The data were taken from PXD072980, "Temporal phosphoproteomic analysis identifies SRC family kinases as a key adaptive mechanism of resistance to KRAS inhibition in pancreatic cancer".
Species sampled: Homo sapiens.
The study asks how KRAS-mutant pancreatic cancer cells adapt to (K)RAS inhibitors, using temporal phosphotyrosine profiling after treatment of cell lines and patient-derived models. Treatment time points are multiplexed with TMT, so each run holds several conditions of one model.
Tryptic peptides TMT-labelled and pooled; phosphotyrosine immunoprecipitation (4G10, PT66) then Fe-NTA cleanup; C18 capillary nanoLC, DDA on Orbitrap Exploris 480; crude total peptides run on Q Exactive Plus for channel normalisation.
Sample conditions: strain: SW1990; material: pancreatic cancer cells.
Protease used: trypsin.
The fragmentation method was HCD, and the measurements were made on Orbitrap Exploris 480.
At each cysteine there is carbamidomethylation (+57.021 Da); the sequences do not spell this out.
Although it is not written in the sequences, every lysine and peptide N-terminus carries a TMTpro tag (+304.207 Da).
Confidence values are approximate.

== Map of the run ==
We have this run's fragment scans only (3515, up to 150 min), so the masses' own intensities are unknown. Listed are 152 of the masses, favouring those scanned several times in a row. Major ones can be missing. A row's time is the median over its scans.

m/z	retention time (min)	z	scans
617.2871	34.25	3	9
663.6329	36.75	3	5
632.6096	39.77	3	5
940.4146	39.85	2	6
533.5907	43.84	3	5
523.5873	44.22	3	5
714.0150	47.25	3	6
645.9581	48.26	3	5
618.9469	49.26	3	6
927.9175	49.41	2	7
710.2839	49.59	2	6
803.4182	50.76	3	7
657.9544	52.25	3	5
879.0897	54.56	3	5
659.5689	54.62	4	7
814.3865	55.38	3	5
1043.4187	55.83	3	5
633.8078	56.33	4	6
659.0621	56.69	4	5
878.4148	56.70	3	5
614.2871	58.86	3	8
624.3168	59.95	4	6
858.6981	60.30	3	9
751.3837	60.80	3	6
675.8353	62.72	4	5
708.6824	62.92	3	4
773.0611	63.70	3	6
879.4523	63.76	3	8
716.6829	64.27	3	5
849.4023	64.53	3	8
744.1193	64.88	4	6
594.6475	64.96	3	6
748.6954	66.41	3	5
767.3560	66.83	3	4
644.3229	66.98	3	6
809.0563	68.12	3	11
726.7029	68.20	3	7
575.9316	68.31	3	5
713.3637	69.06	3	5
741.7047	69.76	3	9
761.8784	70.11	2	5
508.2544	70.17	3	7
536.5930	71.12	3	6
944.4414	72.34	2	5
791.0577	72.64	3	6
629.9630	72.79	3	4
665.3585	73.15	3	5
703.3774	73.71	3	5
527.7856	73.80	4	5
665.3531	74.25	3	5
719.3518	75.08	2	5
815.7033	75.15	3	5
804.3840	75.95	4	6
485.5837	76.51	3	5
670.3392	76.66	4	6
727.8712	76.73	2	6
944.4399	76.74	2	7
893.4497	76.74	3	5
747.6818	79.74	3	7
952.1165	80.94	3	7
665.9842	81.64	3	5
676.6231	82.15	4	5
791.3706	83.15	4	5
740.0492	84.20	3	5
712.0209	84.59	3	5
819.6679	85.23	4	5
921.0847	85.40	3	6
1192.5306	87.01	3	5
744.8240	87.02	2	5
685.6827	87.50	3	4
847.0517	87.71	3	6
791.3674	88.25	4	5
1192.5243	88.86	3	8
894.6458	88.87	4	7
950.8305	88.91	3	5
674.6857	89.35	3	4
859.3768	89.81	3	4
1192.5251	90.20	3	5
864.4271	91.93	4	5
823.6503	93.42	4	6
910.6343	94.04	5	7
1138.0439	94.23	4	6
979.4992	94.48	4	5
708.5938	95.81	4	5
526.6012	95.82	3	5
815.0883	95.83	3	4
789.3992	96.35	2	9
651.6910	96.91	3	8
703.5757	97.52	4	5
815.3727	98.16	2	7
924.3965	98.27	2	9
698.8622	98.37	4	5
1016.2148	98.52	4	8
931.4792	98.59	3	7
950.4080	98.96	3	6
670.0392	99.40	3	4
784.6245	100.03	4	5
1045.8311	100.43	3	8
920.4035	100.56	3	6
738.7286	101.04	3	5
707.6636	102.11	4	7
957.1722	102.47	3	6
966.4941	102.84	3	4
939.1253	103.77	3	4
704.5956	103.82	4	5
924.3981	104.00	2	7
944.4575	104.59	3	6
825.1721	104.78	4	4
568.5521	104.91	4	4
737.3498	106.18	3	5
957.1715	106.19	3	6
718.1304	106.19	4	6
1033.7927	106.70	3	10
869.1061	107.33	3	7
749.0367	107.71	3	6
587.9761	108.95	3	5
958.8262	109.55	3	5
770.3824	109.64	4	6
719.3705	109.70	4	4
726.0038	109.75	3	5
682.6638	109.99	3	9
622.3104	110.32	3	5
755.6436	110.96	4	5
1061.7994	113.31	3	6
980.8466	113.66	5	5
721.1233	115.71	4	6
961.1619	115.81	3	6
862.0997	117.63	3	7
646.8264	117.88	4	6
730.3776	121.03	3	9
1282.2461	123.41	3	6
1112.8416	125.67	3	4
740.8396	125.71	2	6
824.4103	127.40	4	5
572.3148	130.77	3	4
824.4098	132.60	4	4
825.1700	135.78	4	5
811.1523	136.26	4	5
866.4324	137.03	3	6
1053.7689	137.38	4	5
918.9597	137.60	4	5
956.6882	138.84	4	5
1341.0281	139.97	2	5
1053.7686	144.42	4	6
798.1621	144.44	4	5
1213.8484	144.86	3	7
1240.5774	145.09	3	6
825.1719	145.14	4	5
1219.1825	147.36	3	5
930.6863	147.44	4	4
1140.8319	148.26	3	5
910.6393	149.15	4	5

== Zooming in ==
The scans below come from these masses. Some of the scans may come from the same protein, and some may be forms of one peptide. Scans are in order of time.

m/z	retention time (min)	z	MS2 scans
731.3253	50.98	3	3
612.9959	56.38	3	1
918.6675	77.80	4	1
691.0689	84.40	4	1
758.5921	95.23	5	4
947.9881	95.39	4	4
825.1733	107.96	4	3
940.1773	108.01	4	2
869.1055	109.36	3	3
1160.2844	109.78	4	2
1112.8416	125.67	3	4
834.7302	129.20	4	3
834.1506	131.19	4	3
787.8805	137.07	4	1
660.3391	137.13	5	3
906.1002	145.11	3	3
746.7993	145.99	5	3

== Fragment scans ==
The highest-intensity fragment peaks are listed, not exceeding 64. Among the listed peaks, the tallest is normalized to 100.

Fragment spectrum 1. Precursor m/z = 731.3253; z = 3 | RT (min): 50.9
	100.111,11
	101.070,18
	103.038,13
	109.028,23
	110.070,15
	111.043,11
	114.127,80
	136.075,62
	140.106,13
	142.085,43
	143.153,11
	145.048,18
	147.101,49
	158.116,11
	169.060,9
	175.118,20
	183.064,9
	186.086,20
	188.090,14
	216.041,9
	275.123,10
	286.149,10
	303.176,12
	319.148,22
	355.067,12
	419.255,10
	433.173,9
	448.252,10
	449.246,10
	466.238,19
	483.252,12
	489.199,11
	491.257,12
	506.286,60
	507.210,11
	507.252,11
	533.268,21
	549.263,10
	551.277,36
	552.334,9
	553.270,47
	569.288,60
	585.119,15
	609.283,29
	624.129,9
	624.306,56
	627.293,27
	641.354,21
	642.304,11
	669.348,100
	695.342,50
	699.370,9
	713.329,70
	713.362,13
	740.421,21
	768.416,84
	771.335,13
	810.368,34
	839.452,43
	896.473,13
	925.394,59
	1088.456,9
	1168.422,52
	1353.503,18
First choice: NSYVAGQY[Phospho]DDAASYQR [99%]
From: Glucose-6-phosphate 1-dehydrogenase (G6PD, P11413)
Peak identities: imm Q 101.070; imm Y 136.075; y1 175.118; internal GQ 186.086; imm Y(ph) 216.041; y2-NH3 286.149; y2 303.176; b1 419.255; y3 466.238; b2 506.286; y4 553.270; y5 624.306; a3 641.354; b3 669.348; y6 695.342; a4 740.421; b4 768.416; y7 810.368; b5 839.452; b6 896.473; y8 925.394; y9 1168.422; y11 1353.503

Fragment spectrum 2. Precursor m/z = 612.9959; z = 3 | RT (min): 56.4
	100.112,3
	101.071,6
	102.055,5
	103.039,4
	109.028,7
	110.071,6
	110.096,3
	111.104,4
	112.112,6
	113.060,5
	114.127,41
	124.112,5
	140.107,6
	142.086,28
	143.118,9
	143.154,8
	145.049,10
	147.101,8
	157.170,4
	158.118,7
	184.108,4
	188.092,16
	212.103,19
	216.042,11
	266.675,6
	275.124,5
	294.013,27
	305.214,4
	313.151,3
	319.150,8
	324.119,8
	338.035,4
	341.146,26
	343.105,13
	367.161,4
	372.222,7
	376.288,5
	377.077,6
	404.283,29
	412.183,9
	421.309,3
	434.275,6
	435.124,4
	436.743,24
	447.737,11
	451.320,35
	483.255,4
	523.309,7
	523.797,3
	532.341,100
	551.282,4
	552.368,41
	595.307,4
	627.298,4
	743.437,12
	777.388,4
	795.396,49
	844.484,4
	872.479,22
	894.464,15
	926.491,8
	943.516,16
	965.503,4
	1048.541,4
First choice: VQPNEAVY[Phospho]TK [99%]
From: Glucose-6-phosphate 1-dehydrogenase (G6PD, P11413)
Peak identities: imm Q 101.071; imm E 102.055; internal PN-CO 184.108; internal PN 212.103; imm Y(ph) 216.042; tag ion 305.214; internal PNE 341.146; internal VY[Phospho] 343.105; a1 376.288; b1 404.283; internal PNEA 412.183; y4++ 447.737; y1 451.320; y5++ 483.255; b2 532.341; y2 552.368; b4 743.437; y3-H2O 777.388; y3 795.396; a5 844.484; b5 872.479; y4 894.464; b6-NH3 926.491; b6 943.516; y5 965.503

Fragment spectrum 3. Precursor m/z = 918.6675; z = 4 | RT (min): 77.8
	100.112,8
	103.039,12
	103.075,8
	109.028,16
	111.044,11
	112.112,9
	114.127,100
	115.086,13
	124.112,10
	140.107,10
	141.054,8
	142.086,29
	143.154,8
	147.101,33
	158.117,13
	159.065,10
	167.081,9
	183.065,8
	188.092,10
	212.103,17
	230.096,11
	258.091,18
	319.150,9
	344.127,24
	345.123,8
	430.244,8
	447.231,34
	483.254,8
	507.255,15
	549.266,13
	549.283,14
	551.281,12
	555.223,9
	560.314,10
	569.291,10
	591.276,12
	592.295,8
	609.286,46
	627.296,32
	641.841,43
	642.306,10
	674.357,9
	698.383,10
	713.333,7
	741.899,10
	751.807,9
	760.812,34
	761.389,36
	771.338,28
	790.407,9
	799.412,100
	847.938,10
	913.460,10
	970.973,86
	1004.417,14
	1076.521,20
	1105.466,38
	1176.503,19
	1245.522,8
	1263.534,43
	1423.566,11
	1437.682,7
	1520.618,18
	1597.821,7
First choice: EDGKEDISDPMDPNPCSATY[Phospho]SNLGQSR [99%]
From: Inactive tyrosine-protein kinase PEAK1 (PEAK1, Q9H792)
Peak identities: internal PN 212.103; internal PC-CO 230.096; internal PC 258.091; internal DPM 344.127; internal PCS 345.123; y4 447.231; b2 549.283; internal PMDPN 555.223; y5 560.314; b6++ 641.841; y6 674.357; b7++ 698.383; b8++ 741.899; y13-H2O++ 751.807; y13++ 760.812; y7 761.389; b9-H2O++ 790.407; b9++ 799.412; b10++ 847.938; b11++ 913.460; b12++ 970.973; y8 1004.417; b14++ 1076.521; y9 1105.466; y10 1176.503; y11-H2O 1245.522; y11 1263.534; y12 1423.566; y13 1520.618; b9 1597.821

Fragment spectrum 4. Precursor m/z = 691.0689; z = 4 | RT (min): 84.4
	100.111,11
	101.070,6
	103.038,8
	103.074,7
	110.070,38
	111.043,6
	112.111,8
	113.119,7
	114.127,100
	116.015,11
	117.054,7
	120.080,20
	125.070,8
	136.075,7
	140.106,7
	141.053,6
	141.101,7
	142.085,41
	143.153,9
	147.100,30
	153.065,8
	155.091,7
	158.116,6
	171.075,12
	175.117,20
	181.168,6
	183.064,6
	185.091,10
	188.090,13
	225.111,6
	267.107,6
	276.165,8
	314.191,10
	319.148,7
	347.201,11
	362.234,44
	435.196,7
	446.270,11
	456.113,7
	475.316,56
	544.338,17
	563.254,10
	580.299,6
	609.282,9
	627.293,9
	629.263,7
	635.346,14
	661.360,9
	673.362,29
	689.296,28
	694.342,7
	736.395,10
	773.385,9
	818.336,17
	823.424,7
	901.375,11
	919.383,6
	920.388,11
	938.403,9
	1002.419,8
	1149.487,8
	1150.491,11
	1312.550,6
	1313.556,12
First choice: GLCTSPAEHQYFM[Oxidation]TEY[Phospho]VATR [90%]
From: Mitogen-activated protein kinase 7 (MAPK7, Q13164)
Peak identities: imm Q 101.070; imm H 110.070; imm F 120.080; imm Y 136.075; y1 175.117; y2 276.165; y3 347.201; b1 362.234; internal PAEH 435.196; y4 446.270; b2 475.316; internal PAEHQ 563.254; b3 635.346; y5 689.296; b4 736.395; y6 818.336; b5 823.424; y7-H2O 901.375; y7 919.383; y8-CH4SO 1002.419; y9-CH4SO 1149.487; y9-CH4SO M+1 1150.491; y10-CH4SO 1312.550

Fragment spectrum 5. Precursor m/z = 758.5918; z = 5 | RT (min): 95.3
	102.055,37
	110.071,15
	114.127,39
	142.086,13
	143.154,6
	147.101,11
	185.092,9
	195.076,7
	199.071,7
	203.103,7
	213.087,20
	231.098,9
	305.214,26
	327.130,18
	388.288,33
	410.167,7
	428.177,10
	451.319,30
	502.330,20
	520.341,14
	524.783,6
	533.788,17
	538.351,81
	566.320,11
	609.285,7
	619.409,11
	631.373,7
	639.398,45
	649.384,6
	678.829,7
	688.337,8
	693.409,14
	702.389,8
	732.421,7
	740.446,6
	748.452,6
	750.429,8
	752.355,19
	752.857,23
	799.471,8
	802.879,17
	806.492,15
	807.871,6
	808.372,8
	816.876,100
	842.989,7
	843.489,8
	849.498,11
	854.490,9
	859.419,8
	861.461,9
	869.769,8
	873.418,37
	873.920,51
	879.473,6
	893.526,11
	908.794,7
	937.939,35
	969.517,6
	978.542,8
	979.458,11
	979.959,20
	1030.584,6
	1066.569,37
First choice: TTSVISHTY[Phospho]EEIETESKVPDNTTSK [99%]
From: Inactive tyrosine-protein kinase PEAK1 (PEAK1, Q9H792)
Peak identities: imm E 102.055; imm H 110.071; internal PD-CO 185.092; internal TT 203.103; internal PD 213.087; internal ET 231.098; tag ion 305.214; internal PDN 327.130; internal PDNT 428.177; y1 451.319; y2-H2O 520.341; y7-H2O++ 524.783; y7++ 533.788; y2 538.351; b8++ 566.320; internal SKV 619.409; internal ESK-H2O 631.373; y3 639.398; internal ESK 649.384; b9-H2O++ 678.829; b4 693.409; y4 740.446; internal ESKV 748.452; internal TESK 750.429; b10++ 752.355; b10++ M+1 752.857; y9++ 799.471; b5 806.492; b11-H2O++ 807.871; b11-H2O++ M+1 808.372; b11++ 816.876; y10++ 842.989; y10++ M+1 843.489; y5 854.490; b12++ 873.418; b12++ M+1 873.920; b6 893.526; b13++ 937.939; y6 969.517; b14-H2O++ 979.458; b14-H2O++ M+1 979.959; b7 1030.584; y7 1066.569

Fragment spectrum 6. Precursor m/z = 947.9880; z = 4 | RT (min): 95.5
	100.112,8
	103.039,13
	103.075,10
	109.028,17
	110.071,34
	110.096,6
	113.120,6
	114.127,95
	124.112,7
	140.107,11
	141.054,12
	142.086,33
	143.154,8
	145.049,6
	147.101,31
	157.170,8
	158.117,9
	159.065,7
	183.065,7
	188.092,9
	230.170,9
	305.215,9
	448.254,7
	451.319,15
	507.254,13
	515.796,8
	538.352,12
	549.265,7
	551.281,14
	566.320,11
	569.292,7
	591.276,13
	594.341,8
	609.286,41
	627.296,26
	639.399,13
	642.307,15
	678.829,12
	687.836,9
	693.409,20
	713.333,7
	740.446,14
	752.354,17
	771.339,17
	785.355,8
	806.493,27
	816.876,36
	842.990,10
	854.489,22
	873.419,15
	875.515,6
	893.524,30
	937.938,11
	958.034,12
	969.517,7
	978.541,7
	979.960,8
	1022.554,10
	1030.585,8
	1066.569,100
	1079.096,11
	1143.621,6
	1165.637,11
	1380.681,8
Same neutral mass as scan 5, at another charge and at about the same time. The peaks in common include that scan's y1, y2, y3, y4, y5, y6, y7 and y10++.
First choice: TTSVISHTY[Phospho]EEIETESKVPDNTTSK [99%]
From: Inactive tyrosine-protein kinase PEAK1 (PEAK1, Q9H792)
Peak identities: imm H 110.071; tag ion 305.215; y1 451.319; b7++ 515.796; y2 538.352; b8++ 566.320; b3 594.341; y3 639.399; b9-H2O++ 678.829; b9++ 687.836; b4 693.409; y4 740.446; b10++ 752.354; b5 806.493; b11++ 816.876; y10++ 842.990; y5 854.489; b12++ 873.419; b6-H2O 875.515; b6 893.524; b13++ 937.938; y12++ 958.034; y6 969.517; y13++ 1022.554; b7 1030.585; y7 1066.569; y14++ 1079.096; y15++ 1143.621; y8 1165.637

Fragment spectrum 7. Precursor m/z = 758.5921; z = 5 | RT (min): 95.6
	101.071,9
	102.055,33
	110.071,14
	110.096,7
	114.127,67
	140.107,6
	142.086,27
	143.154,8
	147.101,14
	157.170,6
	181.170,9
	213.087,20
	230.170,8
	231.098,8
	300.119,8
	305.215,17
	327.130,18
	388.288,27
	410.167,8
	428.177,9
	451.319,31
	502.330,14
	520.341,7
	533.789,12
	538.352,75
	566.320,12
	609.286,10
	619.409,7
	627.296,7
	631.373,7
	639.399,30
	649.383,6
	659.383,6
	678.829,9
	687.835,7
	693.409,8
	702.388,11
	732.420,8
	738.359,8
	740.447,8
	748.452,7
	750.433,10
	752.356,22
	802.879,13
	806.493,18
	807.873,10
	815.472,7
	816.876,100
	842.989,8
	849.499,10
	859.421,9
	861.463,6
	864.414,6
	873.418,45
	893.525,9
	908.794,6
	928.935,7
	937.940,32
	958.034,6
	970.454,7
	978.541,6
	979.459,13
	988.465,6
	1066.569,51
The same neutral mass as scan 6, at another charge and at about the same time. Recurring here: that scan's b13++, y1, y2, y3, y4, y7, y10++ and y12++.
First choice: TTSVISHTY[Phospho]EEIETESKVPDNTTSK [99%]
From: Inactive tyrosine-protein kinase PEAK1 (PEAK1, Q9H792)
Peak identities: imm E 102.055; imm H 110.071; internal PD 213.087; internal ET 231.098; tag ion 305.215; internal PDN 327.130; internal PDNT 428.177; y1 451.319; y2-H2O 520.341; y7++ 533.789; y2 538.352; b8++ 566.320; internal SKV 619.409; internal ESK-H2O 631.373; y3 639.399; internal ESK 649.383; b9-H2O++ 678.829; b9++ 687.835; b4 693.409; y4 740.447; internal ESKV 748.452; internal TESK 750.433; b10++ 752.356; b5 806.493; b11-H2O++ 807.873; b11++ 816.876; y10++ 842.989; b12-H2O++ 864.414; b12++ 873.418; b6 893.525; b13-H2O++ 928.935; b13++ 937.940; y12++ 958.034; b14-H2O++ 979.459; b14++ 988.465; y7 1066.569

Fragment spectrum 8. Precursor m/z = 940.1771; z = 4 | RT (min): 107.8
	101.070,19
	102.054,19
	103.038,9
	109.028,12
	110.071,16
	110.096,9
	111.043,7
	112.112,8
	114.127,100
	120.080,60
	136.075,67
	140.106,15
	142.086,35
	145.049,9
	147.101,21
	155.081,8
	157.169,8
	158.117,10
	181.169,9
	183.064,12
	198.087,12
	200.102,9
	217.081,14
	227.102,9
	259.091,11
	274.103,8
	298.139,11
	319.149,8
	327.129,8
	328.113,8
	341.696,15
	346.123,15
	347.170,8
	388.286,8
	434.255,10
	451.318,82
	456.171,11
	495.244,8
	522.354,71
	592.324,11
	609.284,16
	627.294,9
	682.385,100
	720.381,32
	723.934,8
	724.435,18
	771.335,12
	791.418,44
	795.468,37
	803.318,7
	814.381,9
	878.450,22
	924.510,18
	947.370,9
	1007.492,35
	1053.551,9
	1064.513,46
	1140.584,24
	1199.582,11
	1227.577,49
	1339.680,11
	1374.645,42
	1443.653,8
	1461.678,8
First choice: EGTQASEGYFSQS[Phospho]QEEEFAQSEELCAK [95%]
From: Drebrin (DBN1, Q16643)
Peak identities: imm Q 101.070; imm E 102.054; imm F 120.080; imm Y 136.075; internal QA 200.102; internal SE 217.081; internal EE 259.091; internal SEG 274.103; internal SEE-H2O 328.113; y3++ 341.696; internal SEE 346.123; internal FAQ 347.170; b1 434.255; y1 451.318; y2 522.354; b3 592.324; y3 682.385; b4 720.381; b5 791.418; y4 795.468; b6 878.450; y5 924.510; b7 1007.492; y6 1053.551; b8 1064.513; y7 1140.584; a9 1199.582; b9 1227.577; y9 1339.680; b10 1374.645; b11-H2O 1443.653; b11 1461.678

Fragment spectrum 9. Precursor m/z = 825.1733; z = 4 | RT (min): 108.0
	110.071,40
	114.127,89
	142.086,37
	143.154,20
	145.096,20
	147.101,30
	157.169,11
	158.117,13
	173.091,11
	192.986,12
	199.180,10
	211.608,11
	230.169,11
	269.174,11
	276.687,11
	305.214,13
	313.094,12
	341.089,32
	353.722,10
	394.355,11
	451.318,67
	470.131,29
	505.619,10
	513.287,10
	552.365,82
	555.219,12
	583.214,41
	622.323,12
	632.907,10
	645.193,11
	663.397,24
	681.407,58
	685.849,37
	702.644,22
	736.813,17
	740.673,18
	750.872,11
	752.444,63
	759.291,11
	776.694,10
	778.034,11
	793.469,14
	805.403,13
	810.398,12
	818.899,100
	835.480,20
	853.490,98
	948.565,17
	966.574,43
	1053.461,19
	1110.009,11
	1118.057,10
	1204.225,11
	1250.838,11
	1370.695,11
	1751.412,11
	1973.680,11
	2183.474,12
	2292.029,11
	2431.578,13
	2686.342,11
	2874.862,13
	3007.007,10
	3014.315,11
First choice: IHGSAAREEDEHPY[Phospho]ELLLTAETK [99%]
From: Ankyrin repeat and SAM domain-containing protein 1A (ANKS1A, Q92625)
Peak identities: imm H 110.071; internal TA-CO 145.096; internal TA 173.091; b2-H2O++ 269.174; y2++ 276.687; tag ion 305.214; internal PY[Phospho]-CO 313.094; internal PY[Phospho] 341.089; y1 451.318; internal PY[Phospho]E 470.131; y2 552.365; internal PY[Phospho]EL 583.214; y3-H2O 663.397; y3 681.407; b10++ 685.849; b15+++ 702.644; y4 752.444; b17+++ 778.034; b12++ 818.899; y5-H2O 835.480; y5 853.490; y6-H2O 948.565; y6 966.574; b15++ 1053.461; b16++ 1110.009; b10 1370.695

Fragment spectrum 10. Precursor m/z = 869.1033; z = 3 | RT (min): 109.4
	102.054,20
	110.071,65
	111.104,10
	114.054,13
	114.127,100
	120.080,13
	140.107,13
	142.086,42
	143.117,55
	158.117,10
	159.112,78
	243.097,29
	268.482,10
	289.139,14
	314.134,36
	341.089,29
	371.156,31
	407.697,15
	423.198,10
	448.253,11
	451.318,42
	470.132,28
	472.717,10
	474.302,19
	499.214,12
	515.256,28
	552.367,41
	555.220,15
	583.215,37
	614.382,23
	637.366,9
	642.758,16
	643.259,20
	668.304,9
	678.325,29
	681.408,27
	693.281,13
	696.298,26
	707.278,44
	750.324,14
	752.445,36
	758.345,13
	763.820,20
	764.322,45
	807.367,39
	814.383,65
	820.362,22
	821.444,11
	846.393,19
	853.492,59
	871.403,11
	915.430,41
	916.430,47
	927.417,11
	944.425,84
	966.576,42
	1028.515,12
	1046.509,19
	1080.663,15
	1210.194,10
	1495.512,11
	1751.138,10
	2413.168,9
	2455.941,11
Relative to scan 9, the neutral mass is about 692.38 Da lighter. Shared peaks include that scan's y1, y2, y3, y4, y5 and y6. Moved by the same mass, divided by the ion's charge: that scan's b10 to 678.325 (b3 here), b12++ to 472.717 (b5++ here), b15++ to 707.278 (b8++ here), b16++ to 763.820 (b9++ here).
First choice: EEDEHPY[Phospho]ELLLTAETK [99%]
From: Ankyrin repeat and SAM domain-containing protein 1A (ANKS1A, Q92625)
Peak identities: imm E 102.054; imm H 110.071; y1 451.318; internal PY[Phospho]E 470.132; b5++ 472.717; y2 552.367; internal PY[Phospho]EL 583.215; b7++ 642.758; b7++ M+1 643.259; b3 678.325; y3 681.408; internal PY[Phospho]ELL 696.298; b8++ 707.278; y4 752.445; b9++ 763.820; b4 807.367; b10++ 820.362; y5 853.492; a5 916.430; b5 944.425; y6 966.576

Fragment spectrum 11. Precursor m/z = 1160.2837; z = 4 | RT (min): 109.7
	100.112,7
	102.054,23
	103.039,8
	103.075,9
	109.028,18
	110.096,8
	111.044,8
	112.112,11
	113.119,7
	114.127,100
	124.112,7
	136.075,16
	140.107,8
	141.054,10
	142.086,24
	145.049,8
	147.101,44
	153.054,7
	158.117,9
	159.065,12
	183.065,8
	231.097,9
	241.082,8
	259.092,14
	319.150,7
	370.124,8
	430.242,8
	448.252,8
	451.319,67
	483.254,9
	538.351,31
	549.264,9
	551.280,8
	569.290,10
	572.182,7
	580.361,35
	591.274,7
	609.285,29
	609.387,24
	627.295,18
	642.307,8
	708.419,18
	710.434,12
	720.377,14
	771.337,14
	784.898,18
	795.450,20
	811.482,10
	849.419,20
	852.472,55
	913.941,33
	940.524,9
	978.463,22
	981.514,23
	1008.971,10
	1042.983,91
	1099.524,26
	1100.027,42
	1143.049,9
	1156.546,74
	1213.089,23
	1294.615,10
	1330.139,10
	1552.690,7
First choice: GEKEEEEEEEEEINIYAVTEEES[Phospho]DEEGSQEK [45%] or GEKEEEEEEEEEINIY[Phospho]AVTEEESDEEGSQEK [35%] or GEKEEEEEEEEEINIYAVT[Phospho]EEESDEEGSQEK [20%]
The site of the modification is ambiguous.
From: Pre-mRNA-splicing factor ISY1 homolog (ISY1, Q9ULR0)
Peak identities, assuming the first: imm E 102.054; imm Y 136.075; internal TE 231.097; internal EE-H2O 241.082; internal EE 259.092; y1 451.319; y2 580.361; y3 708.419; b7++ 720.377; b8++ 784.898; y4 795.450; b9++ 849.419; y5 852.472; b10++ 913.941; b11++ 978.463; y6 981.514; b12++ 1042.983; b13++ 1099.524; b13++ M+1 1100.027; b14++ 1156.546; b15++ 1213.089; b16++ 1294.615; b17++ 1330.139; y11-H3PO4 1552.690

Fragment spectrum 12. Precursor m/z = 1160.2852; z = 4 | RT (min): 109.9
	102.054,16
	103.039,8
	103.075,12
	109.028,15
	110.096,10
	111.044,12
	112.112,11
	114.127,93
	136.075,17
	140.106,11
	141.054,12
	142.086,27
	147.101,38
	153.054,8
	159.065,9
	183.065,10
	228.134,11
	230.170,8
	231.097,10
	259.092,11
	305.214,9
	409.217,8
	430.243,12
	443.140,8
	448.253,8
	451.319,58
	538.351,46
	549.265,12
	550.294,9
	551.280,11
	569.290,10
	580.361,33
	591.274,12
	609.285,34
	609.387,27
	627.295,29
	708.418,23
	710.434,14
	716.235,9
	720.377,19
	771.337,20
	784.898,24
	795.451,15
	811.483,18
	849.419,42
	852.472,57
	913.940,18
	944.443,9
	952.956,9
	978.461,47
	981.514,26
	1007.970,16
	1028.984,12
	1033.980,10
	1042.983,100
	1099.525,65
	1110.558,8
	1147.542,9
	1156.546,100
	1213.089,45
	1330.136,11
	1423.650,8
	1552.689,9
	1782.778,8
First choice: GEKEEEEEEEEEINIY[Phospho]AVTEEESDEEGSQEK [45%] or GEKEEEEEEEEEINIYAVTEEES[Phospho]DEEGSQEK [35%] or GEKEEEEEEEEEINIYAVT[Phospho]EEESDEEGSQEK [15%]
The site of the modification is ambiguous.
From: Pre-mRNA-splicing factor ISY1 homolog (ISY1, Q9ULR0)
Peak identities, assuming the first: imm E 102.054; imm Y 136.075; internal IN 228.134; internal TE 231.097; internal EE 259.092; tag ion 305.214; y1 451.319; y2 580.361; y3 708.418; b7++ 720.377; b8++ 784.898; y4 795.451; b9++ 849.419; y5 852.472; b10++ 913.940; b11++ 978.461; y6 981.514; b12-H2O++ 1033.980; b12++ 1042.983; b13++ 1099.525; y7 1110.558; b14-H2O++ 1147.542; b14++ 1156.546; b15++ 1213.089; y10-H2O 1423.650; y11-H2O 1552.689; y13-H2O 1782.778

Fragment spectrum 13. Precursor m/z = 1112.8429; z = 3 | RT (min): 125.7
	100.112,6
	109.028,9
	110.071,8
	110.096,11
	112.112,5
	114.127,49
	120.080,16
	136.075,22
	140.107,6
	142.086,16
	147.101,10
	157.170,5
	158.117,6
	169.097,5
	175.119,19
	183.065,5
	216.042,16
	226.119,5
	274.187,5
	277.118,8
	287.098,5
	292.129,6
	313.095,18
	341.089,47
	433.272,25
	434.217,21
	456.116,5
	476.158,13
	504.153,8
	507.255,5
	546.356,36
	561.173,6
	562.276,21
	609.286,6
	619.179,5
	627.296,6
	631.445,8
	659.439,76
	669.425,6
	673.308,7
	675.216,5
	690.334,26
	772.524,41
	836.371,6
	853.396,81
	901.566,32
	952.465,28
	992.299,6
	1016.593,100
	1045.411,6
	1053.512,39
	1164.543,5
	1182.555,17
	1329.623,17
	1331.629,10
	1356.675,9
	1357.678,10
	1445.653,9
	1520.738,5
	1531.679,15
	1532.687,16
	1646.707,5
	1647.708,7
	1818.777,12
First choice: QLIIEDPY[Phospho]YGNDSDFETVYQQCVR [85%] or QLIIEDPYY[Phospho]GNDSDFETVYQQCVR [10%]
The site of the modification is ambiguous.
From: Low molecular weight phosphotyrosine protein phosphatase (ACP1, P24666)
Peak identities, assuming the first: imm F 120.080; imm Y 136.075; y1 175.119; imm Y(ph) 216.042; y2 274.187; internal FE 277.118; internal GND 287.098; internal YQ 292.129; internal PY[Phospho]-CO 313.095; internal PY[Phospho] 341.089; b1 433.272; y3 434.217; internal DPY[Phospho] 456.116; internal PY[Phospho]Y 504.153; b2 546.356; internal PY[Phospho]YG 561.173; y4 562.276; internal DPY[Phospho]Y 619.179; a3 631.445; b3 659.439; y5-NH3 673.308; internal PY[Phospho]YGN 675.216; y5 690.334; b4 772.524; y6-NH3 836.371; y6 853.396; b5 901.566; y7 952.465; b6 1016.593; y8 1053.512; y9-H2O 1164.543; y9 1182.555; y10 1329.623; b8 1356.675; b8 M+1 1357.678; y12 1531.679; y12 M+1 1532.687; y13 1646.707; y13 M+1 1647.708

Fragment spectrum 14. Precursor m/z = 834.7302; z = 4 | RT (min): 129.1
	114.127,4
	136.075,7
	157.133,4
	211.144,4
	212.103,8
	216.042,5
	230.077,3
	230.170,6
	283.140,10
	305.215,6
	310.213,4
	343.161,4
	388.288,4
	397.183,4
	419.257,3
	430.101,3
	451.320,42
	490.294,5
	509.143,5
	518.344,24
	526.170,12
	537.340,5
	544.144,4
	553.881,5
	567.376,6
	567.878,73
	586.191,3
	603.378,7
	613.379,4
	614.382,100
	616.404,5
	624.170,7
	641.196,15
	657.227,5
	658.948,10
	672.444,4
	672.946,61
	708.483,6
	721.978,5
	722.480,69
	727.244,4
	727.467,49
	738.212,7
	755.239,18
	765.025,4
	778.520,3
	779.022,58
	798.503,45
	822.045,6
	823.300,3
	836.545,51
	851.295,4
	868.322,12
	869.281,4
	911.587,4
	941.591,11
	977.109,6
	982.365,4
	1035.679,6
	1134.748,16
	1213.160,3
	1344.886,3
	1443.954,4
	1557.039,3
First choice: NAIKVPIVINPNAY[Phospho]DNLAIYK [99%]
From: Inactive tyrosine-protein kinase PEAK1 (PEAK1, Q9H792)
Peak identities: imm Y 136.075; internal PI 211.144; internal NP 212.103; imm Y(ph) 216.042; internal DN 230.077; internal PNA 283.140; tag ion 305.215; internal VPI 310.213; internal DNL 343.161; internal NPNA 397.183; b1 419.257; internal AY[Phospho]D 430.101; y1 451.320; b2 490.294; b4++ 518.344; internal PNAY[Phospho] 526.170; internal PIVIN 537.340; internal NAY[Phospho]D 544.144; b5++ 567.878; internal Y[Phospho]DNL 586.191; b3 603.378; y2 614.382; b6++ 616.404; internal PNAY[Phospho]D 641.196; b7++ 672.946; b8++ 722.480; y3 727.467; internal PNAY[Phospho]DN 755.239; b9++ 779.022; y4 798.503; y5 911.587; b12++ 941.591; b13++ 977.109; b4 1035.679; b5 1134.748; b16++ 1213.160; b7 1344.886; b8 1443.954; b9 1557.039

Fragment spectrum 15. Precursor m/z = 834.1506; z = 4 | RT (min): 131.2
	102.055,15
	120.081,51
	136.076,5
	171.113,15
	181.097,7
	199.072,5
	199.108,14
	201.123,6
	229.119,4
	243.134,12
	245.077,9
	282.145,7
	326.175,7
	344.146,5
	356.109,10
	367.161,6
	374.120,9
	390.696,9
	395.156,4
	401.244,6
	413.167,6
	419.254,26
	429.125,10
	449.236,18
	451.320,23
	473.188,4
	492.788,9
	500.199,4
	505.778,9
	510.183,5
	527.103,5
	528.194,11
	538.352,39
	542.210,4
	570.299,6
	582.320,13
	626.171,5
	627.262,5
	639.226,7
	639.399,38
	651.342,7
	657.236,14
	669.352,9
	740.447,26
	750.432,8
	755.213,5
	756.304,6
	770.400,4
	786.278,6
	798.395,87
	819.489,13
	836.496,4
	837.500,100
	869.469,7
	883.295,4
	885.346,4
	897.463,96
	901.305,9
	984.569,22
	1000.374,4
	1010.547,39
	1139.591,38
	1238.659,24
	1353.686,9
First choice: NYSEVIEVDES[Phospho]DVEEDIFPTTSK [99%]
From: Double-strand break repair protein MRE11 (MRE11, P49959)
Peak identities: imm E 102.055; imm F 120.081; imm Y 136.076; internal PT-CO 171.113; internal PT-H2O 181.097; internal PT 199.108; internal EV-CO 201.123; internal EV 229.119; internal IE 243.134; internal DE 245.077; internal EVD 344.146; internal EED-H2O 356.109; internal EED 374.120; b1 419.254; y1 451.320; internal EVDE 473.188; y6++ 492.788; internal DES[Phospho]D 527.103; y2 538.352; b2 582.320; y3 639.399; b3-H2O 651.342; b3 669.352; y4 740.447; a4 770.400; b4 798.395; y5-H2O 819.489; y5 837.500; a5 869.469; b5 897.463; y6 984.569; b6 1010.547; b7 1139.591; b8 1238.659; b9 1353.686

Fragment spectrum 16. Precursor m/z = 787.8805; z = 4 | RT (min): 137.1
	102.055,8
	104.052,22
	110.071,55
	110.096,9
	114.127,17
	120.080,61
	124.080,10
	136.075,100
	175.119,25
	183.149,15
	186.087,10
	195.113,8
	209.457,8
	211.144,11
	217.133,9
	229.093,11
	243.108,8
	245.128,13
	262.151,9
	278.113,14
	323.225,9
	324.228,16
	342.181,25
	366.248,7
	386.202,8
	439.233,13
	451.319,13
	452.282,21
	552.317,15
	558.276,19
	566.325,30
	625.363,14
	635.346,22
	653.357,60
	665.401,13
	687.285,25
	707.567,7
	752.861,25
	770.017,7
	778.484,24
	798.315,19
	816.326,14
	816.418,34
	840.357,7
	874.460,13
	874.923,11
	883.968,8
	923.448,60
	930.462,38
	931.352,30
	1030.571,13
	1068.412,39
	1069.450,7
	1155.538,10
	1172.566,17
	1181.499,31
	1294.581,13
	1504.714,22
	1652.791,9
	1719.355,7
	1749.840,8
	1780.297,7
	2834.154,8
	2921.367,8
First choice: FNSYNNAGMPPFPIIIHDEPTY[Phospho]AR [99%]
From: Inactive tyrosine-protein kinase PEAK1 (PEAK1, Q9H792)
Peak identities: imm E 102.055; imm M 104.052; imm H 110.071; imm F 120.080; imm Y 136.075; y1 175.119; internal PI-CO 183.149; internal NA 186.087; internal PP 195.113; internal PI 211.144; internal PF-CO 217.133; internal NN 229.093; internal NAG 243.108; internal PF 245.128; internal YN 278.113; internal PII 324.228; internal PPF 342.181; internal PPFP 439.233; b1 452.282; internal PPFPI 552.317; b2 566.325; a3 625.363; b3-H2O 635.346; b3 653.357; internal PPFPII 665.401; y5 687.285; y12++ 752.861; y6-H2O 798.315; y6 816.326; b4 816.418; y14++ 874.923; y15++ 923.448; b5 930.462; y7 931.352; y8 1068.412; b8-NH3 1155.538; b8 1172.566; y9 1181.499; y10 1294.581; y12 1504.714

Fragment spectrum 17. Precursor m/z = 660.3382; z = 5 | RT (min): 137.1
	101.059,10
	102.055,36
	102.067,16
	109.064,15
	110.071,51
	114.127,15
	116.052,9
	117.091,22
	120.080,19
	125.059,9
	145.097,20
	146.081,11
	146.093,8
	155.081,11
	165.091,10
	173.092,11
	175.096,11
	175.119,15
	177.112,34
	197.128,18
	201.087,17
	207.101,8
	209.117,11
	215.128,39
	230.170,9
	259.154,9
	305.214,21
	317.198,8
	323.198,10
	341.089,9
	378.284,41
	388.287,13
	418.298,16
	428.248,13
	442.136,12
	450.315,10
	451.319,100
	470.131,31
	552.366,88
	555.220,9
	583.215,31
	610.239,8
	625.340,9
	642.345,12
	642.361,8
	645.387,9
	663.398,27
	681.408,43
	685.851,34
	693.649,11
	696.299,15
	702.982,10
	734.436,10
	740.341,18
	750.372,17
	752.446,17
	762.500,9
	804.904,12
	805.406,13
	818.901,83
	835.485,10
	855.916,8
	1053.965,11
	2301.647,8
Same neutral mass as scan 9, at another charge, but 29 min later. Shared peaks include scan 9's b10++, b12++, y1, y2, y3 and y4.
First choice: IHGSAAREEDEHPY[Phospho]ELLLTAETK [60%] or IHGSAAREEDEHPYELLLT[Phospho]AETK [30%]
The site of the modification is ambiguous.
From: Ankyrin repeat and SAM domain-containing protein 1A (ANKS1A, Q92625)
Peak identities, assuming the first: imm E 102.055; imm H 110.071; internal TA-CO 145.097; internal TA-H2O 155.081; internal TA 173.092; internal AE 201.087; tag ion 305.214; internal PY[Phospho] 341.089; b1 418.298; y1 451.319; internal PY[Phospho]E 470.131; y2 552.366; internal PY[Phospho]EL 583.215; y3-H2O 663.398; y3 681.408; b10++ 685.851; internal PY[Phospho]ELL 696.299; y4-H2O 734.436; b16+++ 740.341; b11++ 750.372; y4 752.446; b12++ 818.901; y5-H2O 835.485

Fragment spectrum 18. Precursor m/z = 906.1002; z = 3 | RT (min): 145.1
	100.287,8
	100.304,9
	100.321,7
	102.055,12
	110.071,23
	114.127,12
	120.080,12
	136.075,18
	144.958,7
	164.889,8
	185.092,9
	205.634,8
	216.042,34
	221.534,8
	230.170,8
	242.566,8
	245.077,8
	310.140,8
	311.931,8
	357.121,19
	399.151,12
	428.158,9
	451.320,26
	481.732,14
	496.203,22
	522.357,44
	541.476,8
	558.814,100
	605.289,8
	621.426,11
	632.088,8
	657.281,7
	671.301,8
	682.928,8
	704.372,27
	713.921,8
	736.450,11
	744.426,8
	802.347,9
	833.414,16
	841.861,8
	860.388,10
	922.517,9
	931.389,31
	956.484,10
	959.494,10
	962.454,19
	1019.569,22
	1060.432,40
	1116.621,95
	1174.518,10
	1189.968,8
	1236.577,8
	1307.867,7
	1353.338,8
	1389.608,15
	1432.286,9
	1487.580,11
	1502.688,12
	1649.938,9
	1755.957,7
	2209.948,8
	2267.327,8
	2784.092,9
First choice: ACS[Phospho]VEELY[Phospho]AIPPDADVAK [99%]
From: Inactive tyrosine-protein kinase PEAK1 (PEAK1, Q9H792)
Peak identities: imm E 102.055; imm Y 136.075; imm Y(ph) 216.042; internal PPD 310.140; internal LY[Phospho] 357.121; internal PDAD 399.151; internal LY[Phospho]A 428.158; y1 451.320; internal PPDAD 496.203; y2 522.357; y8++ 558.814; y3 621.426; b4-H3PO4 704.372; y4 736.450; b4 802.347; b5-H3PO4 833.414; y6 922.517; b5 931.389; b6-H3PO4 962.454; y7 1019.569; b6 1060.432; y8 1116.621; b9-H3PO4 1389.608; b9 1487.580; b10-H3PO4 1502.688

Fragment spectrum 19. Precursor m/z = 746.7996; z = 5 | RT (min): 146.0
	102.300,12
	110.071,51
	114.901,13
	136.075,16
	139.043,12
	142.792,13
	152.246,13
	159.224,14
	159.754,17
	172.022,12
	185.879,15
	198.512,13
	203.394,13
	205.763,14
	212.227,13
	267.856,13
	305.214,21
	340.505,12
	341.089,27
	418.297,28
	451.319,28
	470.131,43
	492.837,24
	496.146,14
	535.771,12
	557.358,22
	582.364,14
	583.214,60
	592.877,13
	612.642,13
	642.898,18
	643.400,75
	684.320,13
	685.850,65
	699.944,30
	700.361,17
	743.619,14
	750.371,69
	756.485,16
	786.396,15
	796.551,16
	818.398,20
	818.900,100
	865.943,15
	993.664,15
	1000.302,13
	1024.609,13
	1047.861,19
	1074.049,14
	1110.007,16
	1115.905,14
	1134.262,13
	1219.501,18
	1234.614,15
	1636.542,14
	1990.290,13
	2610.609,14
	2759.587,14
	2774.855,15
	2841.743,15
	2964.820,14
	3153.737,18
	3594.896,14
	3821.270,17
Compared with scan 9, the neutral mass is about 432.30 Da heavier. Recurring here: scan 9's b10++, b12++, b16++ and y1. Shifted by that mass, divided by the ion's charge: that scan's y2++ to 492.837 (y3++ here).
First choice: IHGSAAREEDEHPY[Phospho]ELLLTAETKK [90%]
From: Ankyrin repeat and SAM domain-containing protein 1A (ANKS1A, Q92625)
Peak identities: imm H 110.071; imm Y 136.075; tag ion 305.214; internal PY[Phospho] 341.089; b1 418.297; y1 451.319; internal PY[Phospho]E 470.131; y3++ 492.837; y4++ 557.358; internal PY[Phospho]EL 583.214; y5++ 592.877; y6++ 643.400; b10++ 685.850; y7++ 699.944; b11++ 750.371; y8++ 756.485; b12++ 818.900; b16++ 1110.007

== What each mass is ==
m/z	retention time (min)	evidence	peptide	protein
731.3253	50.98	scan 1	NSYVAGQY[Phospho]DDAASYQR	G6PD
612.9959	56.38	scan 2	VQPNEAVY[Phospho]TK	G6PD
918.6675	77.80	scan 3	EDGKEDISDPMDPNPCSATY[Phospho]SNLGQSR	PEAK1
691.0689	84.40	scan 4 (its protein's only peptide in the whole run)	GLCTSPAEHQYFM[Oxidation]TEY[Phospho]VATR	MAPK7 (rests on one peptide)
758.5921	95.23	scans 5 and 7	TTSVISHTY[Phospho]EEIETESKVPDNTTSK	PEAK1
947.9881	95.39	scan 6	TTSVISHTY[Phospho]EEIETESKVPDNTTSK	PEAK1
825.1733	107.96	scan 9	IHGSAAREEDEHPY[Phospho]ELLLTAETK	ANKS1A
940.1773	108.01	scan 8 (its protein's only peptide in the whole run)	EGTQASEGYFSQS[Phospho]QEEEFAQSEELCAK	DBN1 (rests on one peptide)
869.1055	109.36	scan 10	EEDEHPY[Phospho]ELLLTAETK	ANKS1A
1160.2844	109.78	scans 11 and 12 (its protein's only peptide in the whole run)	GEKEEEEEEEEEINIY[Phospho]AVTEEESDEEGSQEK (site uncertain)	ISY1 (rests on one peptide)
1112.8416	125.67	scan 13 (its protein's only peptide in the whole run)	QLIIEDPY[Phospho]YGNDSDFETVYQQCVR (site uncertain)	ACP1 (rests on one peptide)
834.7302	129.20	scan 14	NAIKVPIVINPNAY[Phospho]DNLAIYK	PEAK1
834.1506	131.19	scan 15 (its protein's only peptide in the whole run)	NYSEVIEVDES[Phospho]DVEEDIFPTTSK	MRE11 (rests on one peptide)
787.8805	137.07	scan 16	FNSYNNAGMPPFPIIIHDEPTY[Phospho]AR	PEAK1
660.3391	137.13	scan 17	IHGSAAREEDEHPY[Phospho]ELLLTAETK (site uncertain)	ANKS1A
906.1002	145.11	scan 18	ACS[Phospho]VEELY[Phospho]AIPPDADVAK	PEAK1
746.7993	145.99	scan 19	IHGSAAREEDEHPY[Phospho]ELLLTAETKK	ANKS1A

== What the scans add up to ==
- Scans 1 and 2: 2 peptides of Glucose-6-phosphate 1-dehydrogenase (G6PD, P11413). These scans cover residues 105-120 and 394-403 of its 515 residues.
- Scans 3, 5, 6, 7, 14, 16 and 18: 5 peptides of Inactive tyrosine-protein kinase PEAK1 (PEAK1, Q9H792). These scans cover residues 595-618, 622-642, 657-681, 790-807 and 1088-1114 of its 1746 residues.
- Scans 9, 10, 17 and 19: 3 peptides of Ankyrin repeat and SAM domain-containing protein 1A (ANKS1A, Q92625). These scans cover residues 442-465 of its 1134 residues.